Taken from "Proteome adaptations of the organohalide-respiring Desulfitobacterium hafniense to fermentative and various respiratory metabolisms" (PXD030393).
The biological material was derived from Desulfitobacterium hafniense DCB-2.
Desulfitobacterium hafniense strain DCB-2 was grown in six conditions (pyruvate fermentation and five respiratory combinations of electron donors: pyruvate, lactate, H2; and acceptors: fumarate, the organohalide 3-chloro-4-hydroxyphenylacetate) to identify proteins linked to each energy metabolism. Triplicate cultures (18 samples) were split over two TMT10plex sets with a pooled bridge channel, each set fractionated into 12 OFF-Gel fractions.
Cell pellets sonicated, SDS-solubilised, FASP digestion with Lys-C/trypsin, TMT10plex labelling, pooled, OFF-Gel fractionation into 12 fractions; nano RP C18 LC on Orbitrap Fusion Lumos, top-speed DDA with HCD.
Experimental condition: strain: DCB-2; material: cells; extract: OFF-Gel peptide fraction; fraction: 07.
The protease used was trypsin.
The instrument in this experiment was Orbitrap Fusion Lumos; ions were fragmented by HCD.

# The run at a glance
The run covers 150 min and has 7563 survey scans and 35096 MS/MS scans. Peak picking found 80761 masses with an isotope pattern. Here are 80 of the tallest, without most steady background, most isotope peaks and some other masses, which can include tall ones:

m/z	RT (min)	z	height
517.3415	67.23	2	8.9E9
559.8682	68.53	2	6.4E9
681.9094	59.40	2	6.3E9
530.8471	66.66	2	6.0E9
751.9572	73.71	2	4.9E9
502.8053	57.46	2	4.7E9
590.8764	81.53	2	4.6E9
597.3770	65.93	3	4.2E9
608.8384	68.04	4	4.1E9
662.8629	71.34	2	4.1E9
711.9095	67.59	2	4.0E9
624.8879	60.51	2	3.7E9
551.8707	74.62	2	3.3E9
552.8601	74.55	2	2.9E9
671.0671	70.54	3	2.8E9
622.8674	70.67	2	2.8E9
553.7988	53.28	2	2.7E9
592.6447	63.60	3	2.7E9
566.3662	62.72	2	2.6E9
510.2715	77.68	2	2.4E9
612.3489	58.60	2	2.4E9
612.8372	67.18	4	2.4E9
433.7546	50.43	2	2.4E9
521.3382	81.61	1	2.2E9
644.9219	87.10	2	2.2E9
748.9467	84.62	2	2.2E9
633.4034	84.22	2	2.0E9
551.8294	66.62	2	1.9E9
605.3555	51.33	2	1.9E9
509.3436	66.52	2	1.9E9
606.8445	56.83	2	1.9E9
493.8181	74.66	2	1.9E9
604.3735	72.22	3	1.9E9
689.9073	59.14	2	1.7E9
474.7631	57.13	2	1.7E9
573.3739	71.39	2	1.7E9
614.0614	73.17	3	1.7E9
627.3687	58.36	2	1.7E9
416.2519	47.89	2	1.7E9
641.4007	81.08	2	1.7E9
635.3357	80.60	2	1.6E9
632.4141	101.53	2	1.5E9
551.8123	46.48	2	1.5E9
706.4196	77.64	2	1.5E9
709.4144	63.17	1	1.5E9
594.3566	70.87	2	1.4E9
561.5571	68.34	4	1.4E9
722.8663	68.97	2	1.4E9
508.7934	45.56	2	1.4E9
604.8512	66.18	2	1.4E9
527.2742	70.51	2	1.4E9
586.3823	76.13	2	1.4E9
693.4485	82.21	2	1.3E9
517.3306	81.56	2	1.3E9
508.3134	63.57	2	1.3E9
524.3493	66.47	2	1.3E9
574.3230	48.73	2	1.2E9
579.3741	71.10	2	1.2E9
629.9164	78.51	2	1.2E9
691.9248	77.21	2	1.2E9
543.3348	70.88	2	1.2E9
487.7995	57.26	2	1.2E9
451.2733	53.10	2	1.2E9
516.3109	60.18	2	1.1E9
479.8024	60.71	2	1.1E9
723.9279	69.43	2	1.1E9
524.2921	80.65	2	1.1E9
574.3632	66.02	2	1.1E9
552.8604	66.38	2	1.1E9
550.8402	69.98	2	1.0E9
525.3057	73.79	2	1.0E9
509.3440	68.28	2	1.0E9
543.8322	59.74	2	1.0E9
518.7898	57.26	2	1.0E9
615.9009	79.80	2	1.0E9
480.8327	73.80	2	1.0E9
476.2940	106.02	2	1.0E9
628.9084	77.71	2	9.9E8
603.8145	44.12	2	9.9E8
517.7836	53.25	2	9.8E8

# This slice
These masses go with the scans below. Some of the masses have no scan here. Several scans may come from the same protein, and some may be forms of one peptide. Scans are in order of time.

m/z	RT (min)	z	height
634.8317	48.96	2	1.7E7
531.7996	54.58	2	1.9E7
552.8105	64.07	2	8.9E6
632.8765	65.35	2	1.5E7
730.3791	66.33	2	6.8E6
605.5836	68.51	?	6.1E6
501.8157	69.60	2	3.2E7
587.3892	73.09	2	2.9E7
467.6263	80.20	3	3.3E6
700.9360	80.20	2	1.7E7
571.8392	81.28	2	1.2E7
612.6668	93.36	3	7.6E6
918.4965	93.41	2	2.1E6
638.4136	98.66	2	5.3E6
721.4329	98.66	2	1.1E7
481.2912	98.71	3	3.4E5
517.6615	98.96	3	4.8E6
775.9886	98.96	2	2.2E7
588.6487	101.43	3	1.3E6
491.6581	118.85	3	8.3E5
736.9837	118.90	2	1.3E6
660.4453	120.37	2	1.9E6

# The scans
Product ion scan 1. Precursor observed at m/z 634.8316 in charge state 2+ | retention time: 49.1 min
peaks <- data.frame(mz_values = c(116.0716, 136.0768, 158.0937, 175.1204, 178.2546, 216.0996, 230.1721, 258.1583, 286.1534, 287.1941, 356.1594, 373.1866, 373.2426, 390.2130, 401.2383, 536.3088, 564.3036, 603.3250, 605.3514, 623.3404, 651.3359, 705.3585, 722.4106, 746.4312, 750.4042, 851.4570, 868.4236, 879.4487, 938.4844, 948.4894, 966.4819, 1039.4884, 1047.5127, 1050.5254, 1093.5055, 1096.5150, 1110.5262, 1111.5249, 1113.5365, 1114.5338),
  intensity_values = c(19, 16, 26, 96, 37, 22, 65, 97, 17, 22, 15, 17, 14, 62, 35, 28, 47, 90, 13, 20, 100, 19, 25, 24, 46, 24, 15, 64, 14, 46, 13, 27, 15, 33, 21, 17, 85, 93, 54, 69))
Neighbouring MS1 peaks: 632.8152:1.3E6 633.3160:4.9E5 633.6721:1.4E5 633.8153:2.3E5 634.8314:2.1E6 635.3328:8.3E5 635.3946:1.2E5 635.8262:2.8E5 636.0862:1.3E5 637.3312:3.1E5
Matched peaks:
mz,ion
175.1204,y1 +R
390.2130,y3 +SQ
705.3585,y6 +SVE
868.4236,y7 +Y
287.1941,b1 +(tmt)-G
401.2383,b2 +N
564.3036,b3 +Y
651.3359,b4 +S
750.4042,b5 +V
879.4487,b6 +E
966.4819,b7 +S
158.0937,y1-NH3
286.1534,y2-NH3
373.1866,y3-NH3
373.2426,a2
536.3088,a3
623.3404,a4
722.4106,a5
851.4570,a6
938.4844,a7
216.0996,internal SQ
136.0768,immonium Y
230.1721,cleaved tag
Call: (tmt)-GNYSVESQR, secure
Source protein: Metal-dependent carboxypeptidase (Dhaf_2889, B8FXJ3)

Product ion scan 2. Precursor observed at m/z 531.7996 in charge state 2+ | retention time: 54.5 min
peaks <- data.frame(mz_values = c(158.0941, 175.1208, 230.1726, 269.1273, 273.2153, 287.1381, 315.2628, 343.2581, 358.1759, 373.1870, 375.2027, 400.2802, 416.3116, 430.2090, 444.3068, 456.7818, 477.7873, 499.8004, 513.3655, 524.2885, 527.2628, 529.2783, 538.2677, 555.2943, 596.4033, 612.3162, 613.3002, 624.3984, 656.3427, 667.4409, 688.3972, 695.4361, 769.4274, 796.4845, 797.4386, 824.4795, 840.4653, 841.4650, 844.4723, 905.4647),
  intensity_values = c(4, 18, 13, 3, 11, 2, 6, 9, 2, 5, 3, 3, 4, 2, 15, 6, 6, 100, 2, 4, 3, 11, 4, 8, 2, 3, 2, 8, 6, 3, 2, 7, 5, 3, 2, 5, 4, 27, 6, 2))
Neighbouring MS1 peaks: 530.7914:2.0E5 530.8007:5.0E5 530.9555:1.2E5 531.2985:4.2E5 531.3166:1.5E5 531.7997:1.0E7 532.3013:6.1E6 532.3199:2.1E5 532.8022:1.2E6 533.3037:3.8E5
Matched peaks:
mz,ion
175.1208,y1 +R
375.2027,y3 +AE
343.2581,b1 +(tmt)-L
444.3068,b2 +T
688.3972,b4 +PM(ox)
158.0941,y1-NH3
287.1381,y2-NH3
358.1759,y3-NH3
555.2943,y5-CH4SO
656.3427,y6-CH4SO
624.3984,b4-CH4SO
695.4361,b5-CH4SO
824.4795,b6-CH4SO
315.2628,a1
416.3116,a2
513.3655,a3
499.8004,prec-CH4SO^2+
230.1726,cleaved tag
Call: (tmt)-LTPM(ox)AER, secure
Source protein: Probable membrane transporter protein (Dhaf_3160, B8G1D0)

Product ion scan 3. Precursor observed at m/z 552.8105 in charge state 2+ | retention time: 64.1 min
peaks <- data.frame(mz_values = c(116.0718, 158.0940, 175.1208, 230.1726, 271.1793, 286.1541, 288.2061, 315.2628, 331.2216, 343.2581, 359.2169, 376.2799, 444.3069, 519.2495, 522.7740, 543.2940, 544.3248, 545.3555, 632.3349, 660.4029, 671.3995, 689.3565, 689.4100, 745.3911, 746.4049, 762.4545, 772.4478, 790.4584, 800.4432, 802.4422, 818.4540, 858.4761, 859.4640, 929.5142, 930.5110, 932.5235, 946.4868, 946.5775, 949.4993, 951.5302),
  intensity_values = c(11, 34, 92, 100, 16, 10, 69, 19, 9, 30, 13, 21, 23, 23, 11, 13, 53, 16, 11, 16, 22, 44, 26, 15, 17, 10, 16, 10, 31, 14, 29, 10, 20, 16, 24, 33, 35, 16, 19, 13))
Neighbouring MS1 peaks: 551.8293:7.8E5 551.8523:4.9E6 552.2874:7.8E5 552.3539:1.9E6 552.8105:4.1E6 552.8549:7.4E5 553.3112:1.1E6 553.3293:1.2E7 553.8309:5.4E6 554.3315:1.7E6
Matched peaks:
mz,ion
175.1208,y1 +R
746.4049,y7
359.2169,b1 +(tmt)-E
519.2495,b2 +C(cam)
632.3349,b3 +I
689.3565,b4 +G
802.4422,b5 +L
859.4640,b6 +G
158.0940,y1-NH3
286.1541,y3-NH3
331.2216,a1
230.1726,cleaved tag
Call: (tmt)-EC(cam)IGLGAR, secure
Source protein: tRNA modification GTPase MnmE (mnmE, Q24M98)

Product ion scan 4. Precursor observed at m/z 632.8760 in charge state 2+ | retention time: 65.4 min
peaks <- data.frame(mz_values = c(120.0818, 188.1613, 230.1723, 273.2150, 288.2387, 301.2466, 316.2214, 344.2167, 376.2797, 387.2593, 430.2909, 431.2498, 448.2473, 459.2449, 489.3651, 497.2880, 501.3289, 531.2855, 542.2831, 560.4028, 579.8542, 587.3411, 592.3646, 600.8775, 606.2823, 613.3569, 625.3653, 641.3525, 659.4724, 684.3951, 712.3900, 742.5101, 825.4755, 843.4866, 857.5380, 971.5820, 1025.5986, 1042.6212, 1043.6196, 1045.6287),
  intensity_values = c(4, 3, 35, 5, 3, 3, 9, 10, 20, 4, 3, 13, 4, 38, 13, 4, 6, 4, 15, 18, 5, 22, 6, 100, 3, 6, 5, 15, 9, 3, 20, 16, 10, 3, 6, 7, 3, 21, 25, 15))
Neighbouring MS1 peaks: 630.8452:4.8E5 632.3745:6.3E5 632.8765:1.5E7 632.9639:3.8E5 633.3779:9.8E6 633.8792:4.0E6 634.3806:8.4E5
Matched peaks:
mz,ion
376.2797,y1 +K(tmt)
489.3651,y2 +L
560.4028,y3 +A
659.4724,y4 +V
344.2167,b1 +(tmt)-N
459.2449,b2 +D
606.2823,b3 +M(ox)
742.5101,y5-CH4SO
857.5380,y6-CH4SO
542.2831,b3-CH4SO
641.3525,b4-CH4SO
712.3900,b5-CH4SO
825.4755,b6-CH4SO
316.2214,a1
431.2498,a2
600.8775,prec-CH4SO^2+
230.1723,cleaved tag
Call: (tmt)-NDM(ox)VALK(tmt), secure
Source protein: 4Fe-4S ferredoxin iron-sulfur binding domain protein (Dhaf_4103, B8FTM0)

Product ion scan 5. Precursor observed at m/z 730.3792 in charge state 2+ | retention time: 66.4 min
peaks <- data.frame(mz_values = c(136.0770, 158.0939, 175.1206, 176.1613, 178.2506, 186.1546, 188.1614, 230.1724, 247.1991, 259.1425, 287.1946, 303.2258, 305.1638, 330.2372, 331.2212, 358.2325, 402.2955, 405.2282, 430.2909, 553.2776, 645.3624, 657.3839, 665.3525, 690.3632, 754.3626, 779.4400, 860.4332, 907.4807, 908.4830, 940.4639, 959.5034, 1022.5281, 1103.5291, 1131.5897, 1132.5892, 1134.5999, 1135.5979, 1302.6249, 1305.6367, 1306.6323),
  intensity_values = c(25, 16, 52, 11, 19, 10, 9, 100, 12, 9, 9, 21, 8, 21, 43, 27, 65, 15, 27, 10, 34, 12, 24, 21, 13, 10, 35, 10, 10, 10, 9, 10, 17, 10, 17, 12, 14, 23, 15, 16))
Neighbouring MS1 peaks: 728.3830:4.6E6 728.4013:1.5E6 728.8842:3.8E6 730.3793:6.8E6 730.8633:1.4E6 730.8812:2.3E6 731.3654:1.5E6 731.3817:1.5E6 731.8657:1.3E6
Matched peaks:
mz,ion
175.1206,y1 +R
553.2776,y4 +NYT
358.2325,b1 +(tmt)-Q
665.3525,b4 +YGS
907.4807,b6 +IE
158.0939,y1-NH3
259.1425,y2-NH3
330.2372,a1
136.0770,immonium Y
230.1724,cleaved tag
908.4830,b6 isotope
Call: (tmt)-QYGSIENYTR, probable
Source protein: Transcriptional regulator, MerR family (Dhaf_2100, B8FRZ8)

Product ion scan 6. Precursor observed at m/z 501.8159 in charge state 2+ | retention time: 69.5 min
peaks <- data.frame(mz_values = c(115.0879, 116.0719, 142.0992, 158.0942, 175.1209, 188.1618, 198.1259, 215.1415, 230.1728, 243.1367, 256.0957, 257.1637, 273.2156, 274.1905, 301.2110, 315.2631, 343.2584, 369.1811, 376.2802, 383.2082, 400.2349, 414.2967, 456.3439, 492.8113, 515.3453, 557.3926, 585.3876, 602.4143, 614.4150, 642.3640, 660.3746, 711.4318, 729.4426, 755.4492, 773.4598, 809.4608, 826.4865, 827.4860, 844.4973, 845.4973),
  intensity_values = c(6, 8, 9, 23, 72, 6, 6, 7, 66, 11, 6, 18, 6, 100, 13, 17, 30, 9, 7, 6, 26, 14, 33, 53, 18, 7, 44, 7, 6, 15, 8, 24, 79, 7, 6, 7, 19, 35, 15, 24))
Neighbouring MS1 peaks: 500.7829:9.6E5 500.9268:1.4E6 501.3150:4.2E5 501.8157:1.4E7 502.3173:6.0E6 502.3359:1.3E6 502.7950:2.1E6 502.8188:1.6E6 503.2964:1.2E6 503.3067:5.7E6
Matched peaks:
mz,ion
175.1209,y1 +R
274.1905,y2 +V
301.2110,b1 +(tmt)-A
414.2967,b2 +L
515.3453,b3 +T
614.4150,b4 +V
729.4426,b5 +D
158.0942,y1-NH3
257.1637,y2-NH3
711.4318,b5-H2O
273.2156,a1
492.8113,prec-H2O^2+
215.1415,internal LT
230.1728,cleaved tag
Call: (tmt)-ALTVDVR, secure
Source protein: Glycosyl transferase family 2 (Dhaf_4180, B8FTU6)

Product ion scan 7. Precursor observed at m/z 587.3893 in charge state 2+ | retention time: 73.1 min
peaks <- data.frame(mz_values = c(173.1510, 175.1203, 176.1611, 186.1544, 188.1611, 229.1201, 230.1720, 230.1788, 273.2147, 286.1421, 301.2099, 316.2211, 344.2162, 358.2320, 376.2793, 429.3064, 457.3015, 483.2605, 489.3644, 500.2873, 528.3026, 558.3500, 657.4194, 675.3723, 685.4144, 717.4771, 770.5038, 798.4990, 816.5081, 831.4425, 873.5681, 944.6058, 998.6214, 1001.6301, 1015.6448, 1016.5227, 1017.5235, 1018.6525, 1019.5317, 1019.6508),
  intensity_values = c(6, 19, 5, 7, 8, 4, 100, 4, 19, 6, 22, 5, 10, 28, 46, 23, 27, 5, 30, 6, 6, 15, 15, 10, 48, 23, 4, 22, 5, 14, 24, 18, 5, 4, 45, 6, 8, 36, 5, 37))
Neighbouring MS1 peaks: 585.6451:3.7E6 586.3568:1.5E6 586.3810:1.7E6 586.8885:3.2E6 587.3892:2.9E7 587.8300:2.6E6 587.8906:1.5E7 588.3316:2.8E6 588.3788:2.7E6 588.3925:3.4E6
Matched peaks:
mz,ion
376.2793,y1 +K(tmt)
489.3644,y2 +I
717.4771,y4 +EV
873.5681,y6 +GV
301.2099,b1 +(tmt)-A
358.2320,b2 +G
457.3015,b3 +V
685.4144,b5 +EV
798.4990,b6 +I
273.2147,a1
429.3064,a3
657.4194,a5
770.5038,a6
229.1201,internal VE
286.1421,internal GVE
230.1720,cleaved tag
Call: (tmt)-AGVEVIK(tmt), probable
Source protein: Signal recognition particle receptor FtsY (ftsY, B8FRM3)
Probable co-eluting peptide: (tmt)-NPSFPLDR, charge 2, m/z 587.83; its peaks: y1 175.1203, y4 500.2873, b3 528.3026, b4 675.3723, y7 831.4425

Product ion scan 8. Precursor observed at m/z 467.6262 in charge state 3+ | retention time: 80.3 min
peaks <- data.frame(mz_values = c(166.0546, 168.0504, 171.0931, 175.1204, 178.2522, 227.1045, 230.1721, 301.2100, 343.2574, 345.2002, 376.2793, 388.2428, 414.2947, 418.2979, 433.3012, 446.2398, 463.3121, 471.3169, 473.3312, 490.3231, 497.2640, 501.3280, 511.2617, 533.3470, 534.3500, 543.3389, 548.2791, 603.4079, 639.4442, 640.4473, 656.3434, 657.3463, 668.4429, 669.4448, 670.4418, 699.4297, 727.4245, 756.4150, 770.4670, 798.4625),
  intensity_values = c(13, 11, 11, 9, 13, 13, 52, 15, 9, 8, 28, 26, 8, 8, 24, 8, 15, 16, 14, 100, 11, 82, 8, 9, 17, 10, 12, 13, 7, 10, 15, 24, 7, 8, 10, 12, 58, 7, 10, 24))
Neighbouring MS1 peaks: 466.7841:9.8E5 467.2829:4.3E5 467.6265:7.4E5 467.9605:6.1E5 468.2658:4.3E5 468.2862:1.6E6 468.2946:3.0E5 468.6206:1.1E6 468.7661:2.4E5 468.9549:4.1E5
Matched peaks:
mz,ion
376.2793,y1 +K(tmt)
433.3012,y2 +G
490.3231,y3 +G
603.4079,y4 +I
301.2100,b1 +(tmt)-A
388.2428,b2 +S
501.3280,b3 +L
727.4245,b5 +PE
798.4625,b6 +A
473.3312,a3
699.4297,a5
770.4670,a6
227.1045,internal PE
230.1721,cleaved tag
Call: (tmt)-ASLPEAIGGK(tmt), secure
Source protein: Probable membrane transporter protein (Dhaf_3160, B8G1D0)

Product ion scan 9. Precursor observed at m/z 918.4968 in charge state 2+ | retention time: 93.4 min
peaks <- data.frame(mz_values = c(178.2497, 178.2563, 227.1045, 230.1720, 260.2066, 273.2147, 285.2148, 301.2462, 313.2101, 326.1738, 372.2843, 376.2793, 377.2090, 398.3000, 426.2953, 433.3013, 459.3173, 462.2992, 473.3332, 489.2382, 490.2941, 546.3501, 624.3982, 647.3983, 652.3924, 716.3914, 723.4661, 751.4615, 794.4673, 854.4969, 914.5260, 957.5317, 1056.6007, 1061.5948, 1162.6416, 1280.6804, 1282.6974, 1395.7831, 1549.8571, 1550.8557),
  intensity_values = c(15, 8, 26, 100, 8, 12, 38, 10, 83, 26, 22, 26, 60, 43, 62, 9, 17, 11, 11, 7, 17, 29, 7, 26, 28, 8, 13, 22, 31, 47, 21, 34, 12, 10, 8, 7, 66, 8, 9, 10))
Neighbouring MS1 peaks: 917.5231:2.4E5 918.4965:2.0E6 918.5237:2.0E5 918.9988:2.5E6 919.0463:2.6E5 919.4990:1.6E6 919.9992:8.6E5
Matched peaks:
mz,ion
376.2793,y1 +K(tmt)
377.2090,b1 +(tmt)-M(ox)
490.2941,b2 +I
716.3914,b4 +PE
1162.6416,b8-CH4SO
462.2992,a2
230.1720,cleaved tag
Call: (tmt)-M(ox)IPEVYFTSM(ox)K(tmt), probable
Source protein: 4Fe-4S ferredoxin iron-sulfur binding domain protein (Dhaf_4103, B8FTM0)

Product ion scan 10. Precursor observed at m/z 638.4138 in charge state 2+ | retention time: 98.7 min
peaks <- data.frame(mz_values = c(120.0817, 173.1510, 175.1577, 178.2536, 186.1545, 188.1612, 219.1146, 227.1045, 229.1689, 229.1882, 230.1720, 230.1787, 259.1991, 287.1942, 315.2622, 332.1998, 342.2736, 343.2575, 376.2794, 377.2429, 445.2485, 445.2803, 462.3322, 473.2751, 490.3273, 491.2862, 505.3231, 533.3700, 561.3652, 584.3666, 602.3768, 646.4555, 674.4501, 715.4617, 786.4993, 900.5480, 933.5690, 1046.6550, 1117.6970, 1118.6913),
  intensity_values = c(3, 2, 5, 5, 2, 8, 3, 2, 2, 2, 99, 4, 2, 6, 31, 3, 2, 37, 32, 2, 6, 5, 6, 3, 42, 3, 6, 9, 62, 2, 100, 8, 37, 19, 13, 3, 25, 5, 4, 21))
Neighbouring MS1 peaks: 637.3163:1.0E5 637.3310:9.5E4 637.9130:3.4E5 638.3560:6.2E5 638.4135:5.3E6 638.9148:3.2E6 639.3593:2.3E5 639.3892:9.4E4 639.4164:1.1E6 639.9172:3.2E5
Matched peaks:
mz,ion
376.2794,y1 +K(tmt)
505.3231,y2 +E
602.3768,y3 +P
715.4617,y4 +L
786.4993,y5 +A
933.5690,y6 +F
343.2575,b1 +(tmt)-I
490.3273,b2 +F
561.3652,b3 +A
674.4501,b4 +L
900.5480,b6 +PE
584.3666,y3-H2O
315.2622,a1
462.3322,a2
533.3700,a3
646.4555,a4
219.1146,internal FA
227.1045,internal PE
332.1998,internal FAL
120.0817,immonium F
230.1720,cleaved tag
Call: (tmt)-IFALPEK(tmt), secure
Source protein: Probable membrane transporter protein (Dhaf_3160, B8G1D0)

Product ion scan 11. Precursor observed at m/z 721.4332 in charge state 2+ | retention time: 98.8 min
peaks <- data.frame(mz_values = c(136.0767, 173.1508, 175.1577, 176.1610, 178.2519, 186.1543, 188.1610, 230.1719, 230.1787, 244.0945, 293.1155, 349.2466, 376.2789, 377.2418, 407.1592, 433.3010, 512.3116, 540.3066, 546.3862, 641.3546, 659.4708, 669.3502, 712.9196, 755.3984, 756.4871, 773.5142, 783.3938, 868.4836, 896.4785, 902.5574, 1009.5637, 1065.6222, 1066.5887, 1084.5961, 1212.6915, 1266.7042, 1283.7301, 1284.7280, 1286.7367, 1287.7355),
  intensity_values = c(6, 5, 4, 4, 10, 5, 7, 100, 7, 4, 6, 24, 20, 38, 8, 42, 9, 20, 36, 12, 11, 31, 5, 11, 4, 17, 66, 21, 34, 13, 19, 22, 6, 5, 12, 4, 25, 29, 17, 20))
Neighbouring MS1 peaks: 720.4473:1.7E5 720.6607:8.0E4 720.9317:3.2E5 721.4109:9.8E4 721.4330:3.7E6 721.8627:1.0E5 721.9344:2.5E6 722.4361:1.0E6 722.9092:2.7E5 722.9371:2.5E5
Matched peaks:
mz,ion
376.2789,y1 +K(tmt)
433.3010,y2 +G
546.3862,y3 +L
659.4708,y4 +I
773.5142,y5 +N
902.5574,y6 +E
1065.6222,y7 +Y
377.2418,b1 +(tmt)-F
540.3066,b2 +Y
669.3502,b3 +E
783.3938,b4 +N
896.4785,b5 +I
1009.5637,b6 +L
1066.5887,b7 +G
756.4871,y5-NH3
349.2466,a1
512.3116,a2
641.3546,a3
755.3984,a4
868.4836,a5
712.9196,prec-NH3^2+
244.0945,internal EN
293.1155,internal YE
407.1592,internal YEN
136.0767,immonium Y
230.1719,cleaved tag
Call: (tmt)-FYENILGK(tmt), secure
Source protein: Metal-dependent carboxypeptidase (Dhaf_2889, B8FXJ3)

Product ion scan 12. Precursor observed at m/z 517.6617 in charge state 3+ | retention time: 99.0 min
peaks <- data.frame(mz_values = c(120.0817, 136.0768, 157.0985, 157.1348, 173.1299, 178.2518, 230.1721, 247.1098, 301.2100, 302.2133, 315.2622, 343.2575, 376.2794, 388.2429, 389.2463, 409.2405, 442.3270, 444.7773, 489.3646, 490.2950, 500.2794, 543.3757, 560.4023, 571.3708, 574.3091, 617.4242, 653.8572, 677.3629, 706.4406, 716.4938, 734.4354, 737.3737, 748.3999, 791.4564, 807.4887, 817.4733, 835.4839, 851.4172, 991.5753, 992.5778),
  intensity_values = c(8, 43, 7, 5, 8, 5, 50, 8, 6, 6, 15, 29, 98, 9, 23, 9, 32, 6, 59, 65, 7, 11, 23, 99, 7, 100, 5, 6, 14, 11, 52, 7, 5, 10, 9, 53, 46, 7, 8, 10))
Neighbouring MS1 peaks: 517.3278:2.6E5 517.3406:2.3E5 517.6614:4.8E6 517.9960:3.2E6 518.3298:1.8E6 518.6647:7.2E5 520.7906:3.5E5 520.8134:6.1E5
Matched peaks:
mz,ion
376.2794,y1 +K(tmt)
489.3646,y2 +L
560.4023,y3 +A
617.4242,y4 +G
716.4938,y5 +V
343.2575,b1 +(tmt)-I
442.3270,b2 +V
571.3708,b3 +E
734.4354,b4 +Y
835.4839,b5 +T
991.5753,b7 +VG
817.4733,b5-H2O
315.2622,a1
543.3757,a3
706.4406,a4
807.4887,a5
157.0985,internal VG
136.0768,immonium Y
230.1721,cleaved tag
992.5778,b7 isotope
Call: (tmt)-IVEYTVGALK(tmt), secure
Source protein: 4Fe-4S ferredoxin iron-sulfur binding domain protein (Dhaf_4103, B8FTM0)

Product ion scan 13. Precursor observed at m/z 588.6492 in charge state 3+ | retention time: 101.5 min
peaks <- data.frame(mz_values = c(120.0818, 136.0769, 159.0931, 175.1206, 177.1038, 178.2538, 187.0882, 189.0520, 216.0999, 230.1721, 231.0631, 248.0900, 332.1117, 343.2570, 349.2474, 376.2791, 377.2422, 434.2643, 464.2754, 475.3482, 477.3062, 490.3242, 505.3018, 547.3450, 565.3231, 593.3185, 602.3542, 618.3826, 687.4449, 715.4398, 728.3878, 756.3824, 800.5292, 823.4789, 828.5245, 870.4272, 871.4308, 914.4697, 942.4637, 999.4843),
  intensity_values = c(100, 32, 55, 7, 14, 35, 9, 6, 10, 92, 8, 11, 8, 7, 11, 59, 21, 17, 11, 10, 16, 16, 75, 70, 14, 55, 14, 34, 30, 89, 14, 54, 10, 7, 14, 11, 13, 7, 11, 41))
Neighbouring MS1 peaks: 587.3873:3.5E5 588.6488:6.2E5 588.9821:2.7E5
Matched peaks:
mz,ion
376.2791,y1 +K(tmt)
490.3242,y2 +N
547.3450,y3 +G
618.3826,y4 +A
377.2422,b1 +(tmt)-F
464.2754,b2 +S
593.3185,b3 +E
756.3824,b4 +Y
942.4637,b5 +W
999.4843,b6 +G
349.2474,a1
565.3231,a3
728.3878,a4
914.4697,a5
120.0818,immonium F
136.0769,immonium Y
159.0931,immonium W
230.1721,cleaved tag
Call: (tmt)-FSEYWGFAGNK(tmt), secure
Source protein: Metal-dependent carboxypeptidase (Dhaf_2889, B8FXJ3)

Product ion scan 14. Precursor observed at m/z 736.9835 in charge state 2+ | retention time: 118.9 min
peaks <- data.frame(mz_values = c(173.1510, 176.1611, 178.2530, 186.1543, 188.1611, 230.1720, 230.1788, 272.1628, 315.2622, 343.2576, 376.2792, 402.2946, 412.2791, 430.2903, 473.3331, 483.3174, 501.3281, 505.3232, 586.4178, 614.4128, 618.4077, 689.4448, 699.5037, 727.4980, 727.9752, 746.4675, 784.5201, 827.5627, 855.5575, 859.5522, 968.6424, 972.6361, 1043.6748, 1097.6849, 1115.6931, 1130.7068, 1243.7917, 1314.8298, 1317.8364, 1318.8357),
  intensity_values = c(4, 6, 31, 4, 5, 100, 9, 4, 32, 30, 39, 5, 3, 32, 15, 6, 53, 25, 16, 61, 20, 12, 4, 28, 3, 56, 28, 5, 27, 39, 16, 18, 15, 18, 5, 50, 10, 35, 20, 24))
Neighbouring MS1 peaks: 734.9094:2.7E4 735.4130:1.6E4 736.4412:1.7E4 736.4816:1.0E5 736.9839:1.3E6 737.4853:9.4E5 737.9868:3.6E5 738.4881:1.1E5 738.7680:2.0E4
Matched peaks:
mz,ion
376.2792,y1 +K(tmt)
505.3232,y2 +E
618.4077,y3 +L
689.4448,y4 +A
746.4675,y5 +G
859.5522,y6 +L
972.6361,y7 +L
1043.6748,y8 +A
1130.7068,y9 +S
343.2576,b1 +(tmt)-I
430.2903,b2 +S
501.3281,b3 +A
614.4128,b4 +L
727.4980,b5 +L
784.5201,b6 +G
855.5575,b7 +A
968.6424,b8 +L
1097.6849,b9 +E
412.2791,b2-H2O
483.3174,b3-H2O
315.2622,a1
402.2946,a2
473.3331,a3
586.4178,a4
699.5037,a5
827.5627,a7
727.9752,prec-H2O^2+
272.1628,internal SAL
230.1720,cleaved tag
Call: (tmt)-ISALLGALEK(tmt), secure
Source protein: Transcriptional regulator, MarR family (Dhaf_2360, B8FTF6)

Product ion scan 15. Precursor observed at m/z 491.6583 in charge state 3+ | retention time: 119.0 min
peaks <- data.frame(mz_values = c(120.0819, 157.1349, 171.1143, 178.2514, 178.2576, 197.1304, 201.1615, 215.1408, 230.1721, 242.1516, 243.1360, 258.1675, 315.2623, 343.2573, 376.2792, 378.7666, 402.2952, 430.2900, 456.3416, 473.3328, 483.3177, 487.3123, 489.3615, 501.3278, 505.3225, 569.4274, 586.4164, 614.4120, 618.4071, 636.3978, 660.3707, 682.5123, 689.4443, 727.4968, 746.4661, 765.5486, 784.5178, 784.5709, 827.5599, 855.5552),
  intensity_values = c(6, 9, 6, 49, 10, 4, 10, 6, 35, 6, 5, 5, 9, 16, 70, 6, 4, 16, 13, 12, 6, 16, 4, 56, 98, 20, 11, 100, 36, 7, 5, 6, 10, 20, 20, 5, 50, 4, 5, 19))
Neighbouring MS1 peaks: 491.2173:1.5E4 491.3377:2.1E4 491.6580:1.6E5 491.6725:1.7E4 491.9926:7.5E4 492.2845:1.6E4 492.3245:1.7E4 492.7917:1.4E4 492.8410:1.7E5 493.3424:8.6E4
The same neutral mass as scan 14, at another charge and at about the same time. Recurring here: scan 14's b5, b6, b7, y1, y2, y3, y4 and y5.
Matched peaks:
mz,ion
376.2792,y1 +K(tmt)
505.3225,y2 +E
618.4071,y3 +L
689.4443,y4 +A
746.4661,y5 +G
343.2573,b1 +(tmt)-I
430.2900,b2 +S
501.3278,b3 +A
614.4120,b4 +L
727.4968,b5 +L
784.5178,b6 +G
855.5552,b7 +A
487.3123,y2-H2O
483.3177,b3-H2O
315.2623,a1
402.2952,a2
473.3328,a3
586.4164,a4
827.5599,a7
171.1143,internal LG
215.1408,internal LE-CO
242.1516,internal LGA
243.1360,internal LE
230.1721,cleaved tag
Call: (tmt)-ISALLGALEK(tmt), secure
Source protein: Transcriptional regulator, MarR family (Dhaf_2360, B8FTF6)

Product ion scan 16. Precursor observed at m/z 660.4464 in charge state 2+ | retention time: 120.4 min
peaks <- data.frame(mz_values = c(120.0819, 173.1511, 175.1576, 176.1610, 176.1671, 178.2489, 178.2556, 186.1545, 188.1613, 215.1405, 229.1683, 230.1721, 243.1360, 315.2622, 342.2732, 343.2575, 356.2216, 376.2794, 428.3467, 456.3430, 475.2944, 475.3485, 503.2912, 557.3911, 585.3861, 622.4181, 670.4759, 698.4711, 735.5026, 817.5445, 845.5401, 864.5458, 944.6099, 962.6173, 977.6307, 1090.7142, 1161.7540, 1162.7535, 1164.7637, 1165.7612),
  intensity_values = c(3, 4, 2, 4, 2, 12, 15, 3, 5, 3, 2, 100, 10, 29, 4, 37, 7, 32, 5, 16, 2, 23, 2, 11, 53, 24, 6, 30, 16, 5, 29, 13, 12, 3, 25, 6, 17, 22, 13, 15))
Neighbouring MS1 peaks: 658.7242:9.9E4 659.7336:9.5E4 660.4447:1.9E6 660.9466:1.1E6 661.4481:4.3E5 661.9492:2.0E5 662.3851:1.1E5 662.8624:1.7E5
Matched peaks:
mz,ion
376.2794,y1 +K(tmt)
475.3485,y2 +V
622.4181,y3 +F
735.5026,y4 +L
864.5458,y5 +E
977.6307,y6 +L
343.2575,b1 +(tmt)-I
456.3430,b2 +L
585.3861,b3 +E
698.4711,b4 +L
845.5401,b5 +F
944.6099,b6 +V
315.2622,a1
428.3467,a2
557.3911,a3
670.4759,a4
817.5445,a5
215.1405,internal LE-CO
243.1360,internal LE
356.2216,internal LEL
503.2912,internal LELF
120.0819,immonium F
230.1721,cleaved tag
Call: (tmt)-ILELFVK(tmt), secure
Source protein: Ferric uptake regulator, Fur family (Dhaf_0045, B8FY09)

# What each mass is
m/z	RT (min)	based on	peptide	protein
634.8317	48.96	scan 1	(tmt)-GNYSVESQR	Metal-dependent carboxypeptidase (B8FXJ3)
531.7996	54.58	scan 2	(tmt)-LTPM(ox)AER	Probable membrane transporter protein (B8G1D0)
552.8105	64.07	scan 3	(tmt)-EC(cam)IGLGAR	mnmE
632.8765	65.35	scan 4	(tmt)-NDM(ox)VALK(tmt)	4Fe-4S ferredoxin iron-sulfur binding domain protein (B8FTM0)
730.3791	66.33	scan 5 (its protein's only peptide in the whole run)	(tmt)-QYGSIENYTR	Transcriptional regulator, MerR family (B8FRZ8) (rests on one peptide)
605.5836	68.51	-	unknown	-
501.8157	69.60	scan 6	(tmt)-ALTVDVR	Glycosyl transferase family 2 (B8FTU6)
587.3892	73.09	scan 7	(tmt)-AGVEVIK(tmt)	ftsY
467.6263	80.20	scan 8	(tmt)-ASLPEAIGGK(tmt)	Probable membrane transporter protein (B8G1D0)
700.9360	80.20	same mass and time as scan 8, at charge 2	(tmt)-ASLPEAIGGK(tmt)	Probable membrane transporter protein (B8G1D0)
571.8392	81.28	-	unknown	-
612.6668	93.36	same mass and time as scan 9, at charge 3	(tmt)-M(ox)IPEVYFTSM(ox)K(tmt)	4Fe-4S ferredoxin iron-sulfur binding domain protein (B8FTM0)
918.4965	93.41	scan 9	(tmt)-M(ox)IPEVYFTSM(ox)K(tmt)	4Fe-4S ferredoxin iron-sulfur binding domain protein (B8FTM0)
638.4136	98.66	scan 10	(tmt)-IFALPEK(tmt)	Probable membrane transporter protein (B8G1D0)
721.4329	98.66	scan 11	(tmt)-FYENILGK(tmt)	Metal-dependent carboxypeptidase (B8FXJ3)
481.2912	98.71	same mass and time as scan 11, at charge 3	(tmt)-FYENILGK(tmt)	Metal-dependent carboxypeptidase (B8FXJ3)
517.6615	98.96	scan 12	(tmt)-IVEYTVGALK(tmt)	4Fe-4S ferredoxin iron-sulfur binding domain protein (B8FTM0)
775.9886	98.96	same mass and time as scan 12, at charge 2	(tmt)-IVEYTVGALK(tmt)	4Fe-4S ferredoxin iron-sulfur binding domain protein (B8FTM0)
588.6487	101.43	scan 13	(tmt)-FSEYWGFAGNK(tmt)	Metal-dependent carboxypeptidase (B8FXJ3)
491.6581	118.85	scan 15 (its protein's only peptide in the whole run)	(tmt)-ISALLGALEK(tmt)	Transcriptional regulator, MarR family (B8FTF6) (rests on one peptide)
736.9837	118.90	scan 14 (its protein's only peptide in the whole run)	(tmt)-ISALLGALEK(tmt)	Transcriptional regulator, MarR family (B8FTF6) (rests on one peptide)
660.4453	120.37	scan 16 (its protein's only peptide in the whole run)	(tmt)-ILELFVK(tmt)	Ferric uptake regulator, Fur family (B8FY09) (rests on one peptide)

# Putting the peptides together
- Scans 1, 11 and 13: 3 peptides of Metal-dependent carboxypeptidase (Dhaf_2889, B8FXJ3). These scans cover residues 144-154, 203-211 and 302-309 of its 502 residues.
- Scans 2, 8 and 10: 3 peptides of Probable membrane transporter protein (Dhaf_3160, B8G1D0). These scans cover residues 53-62, 214-220 and 358-364 of its 443 residues.
- Scans 4, 9 and 12: 3 peptides of 4Fe-4S ferredoxin iron-sulfur binding domain protein (Dhaf_4103, B8FTM0). These scans cover residues 1-11, 38-44 and 253-262 of its 367 residues.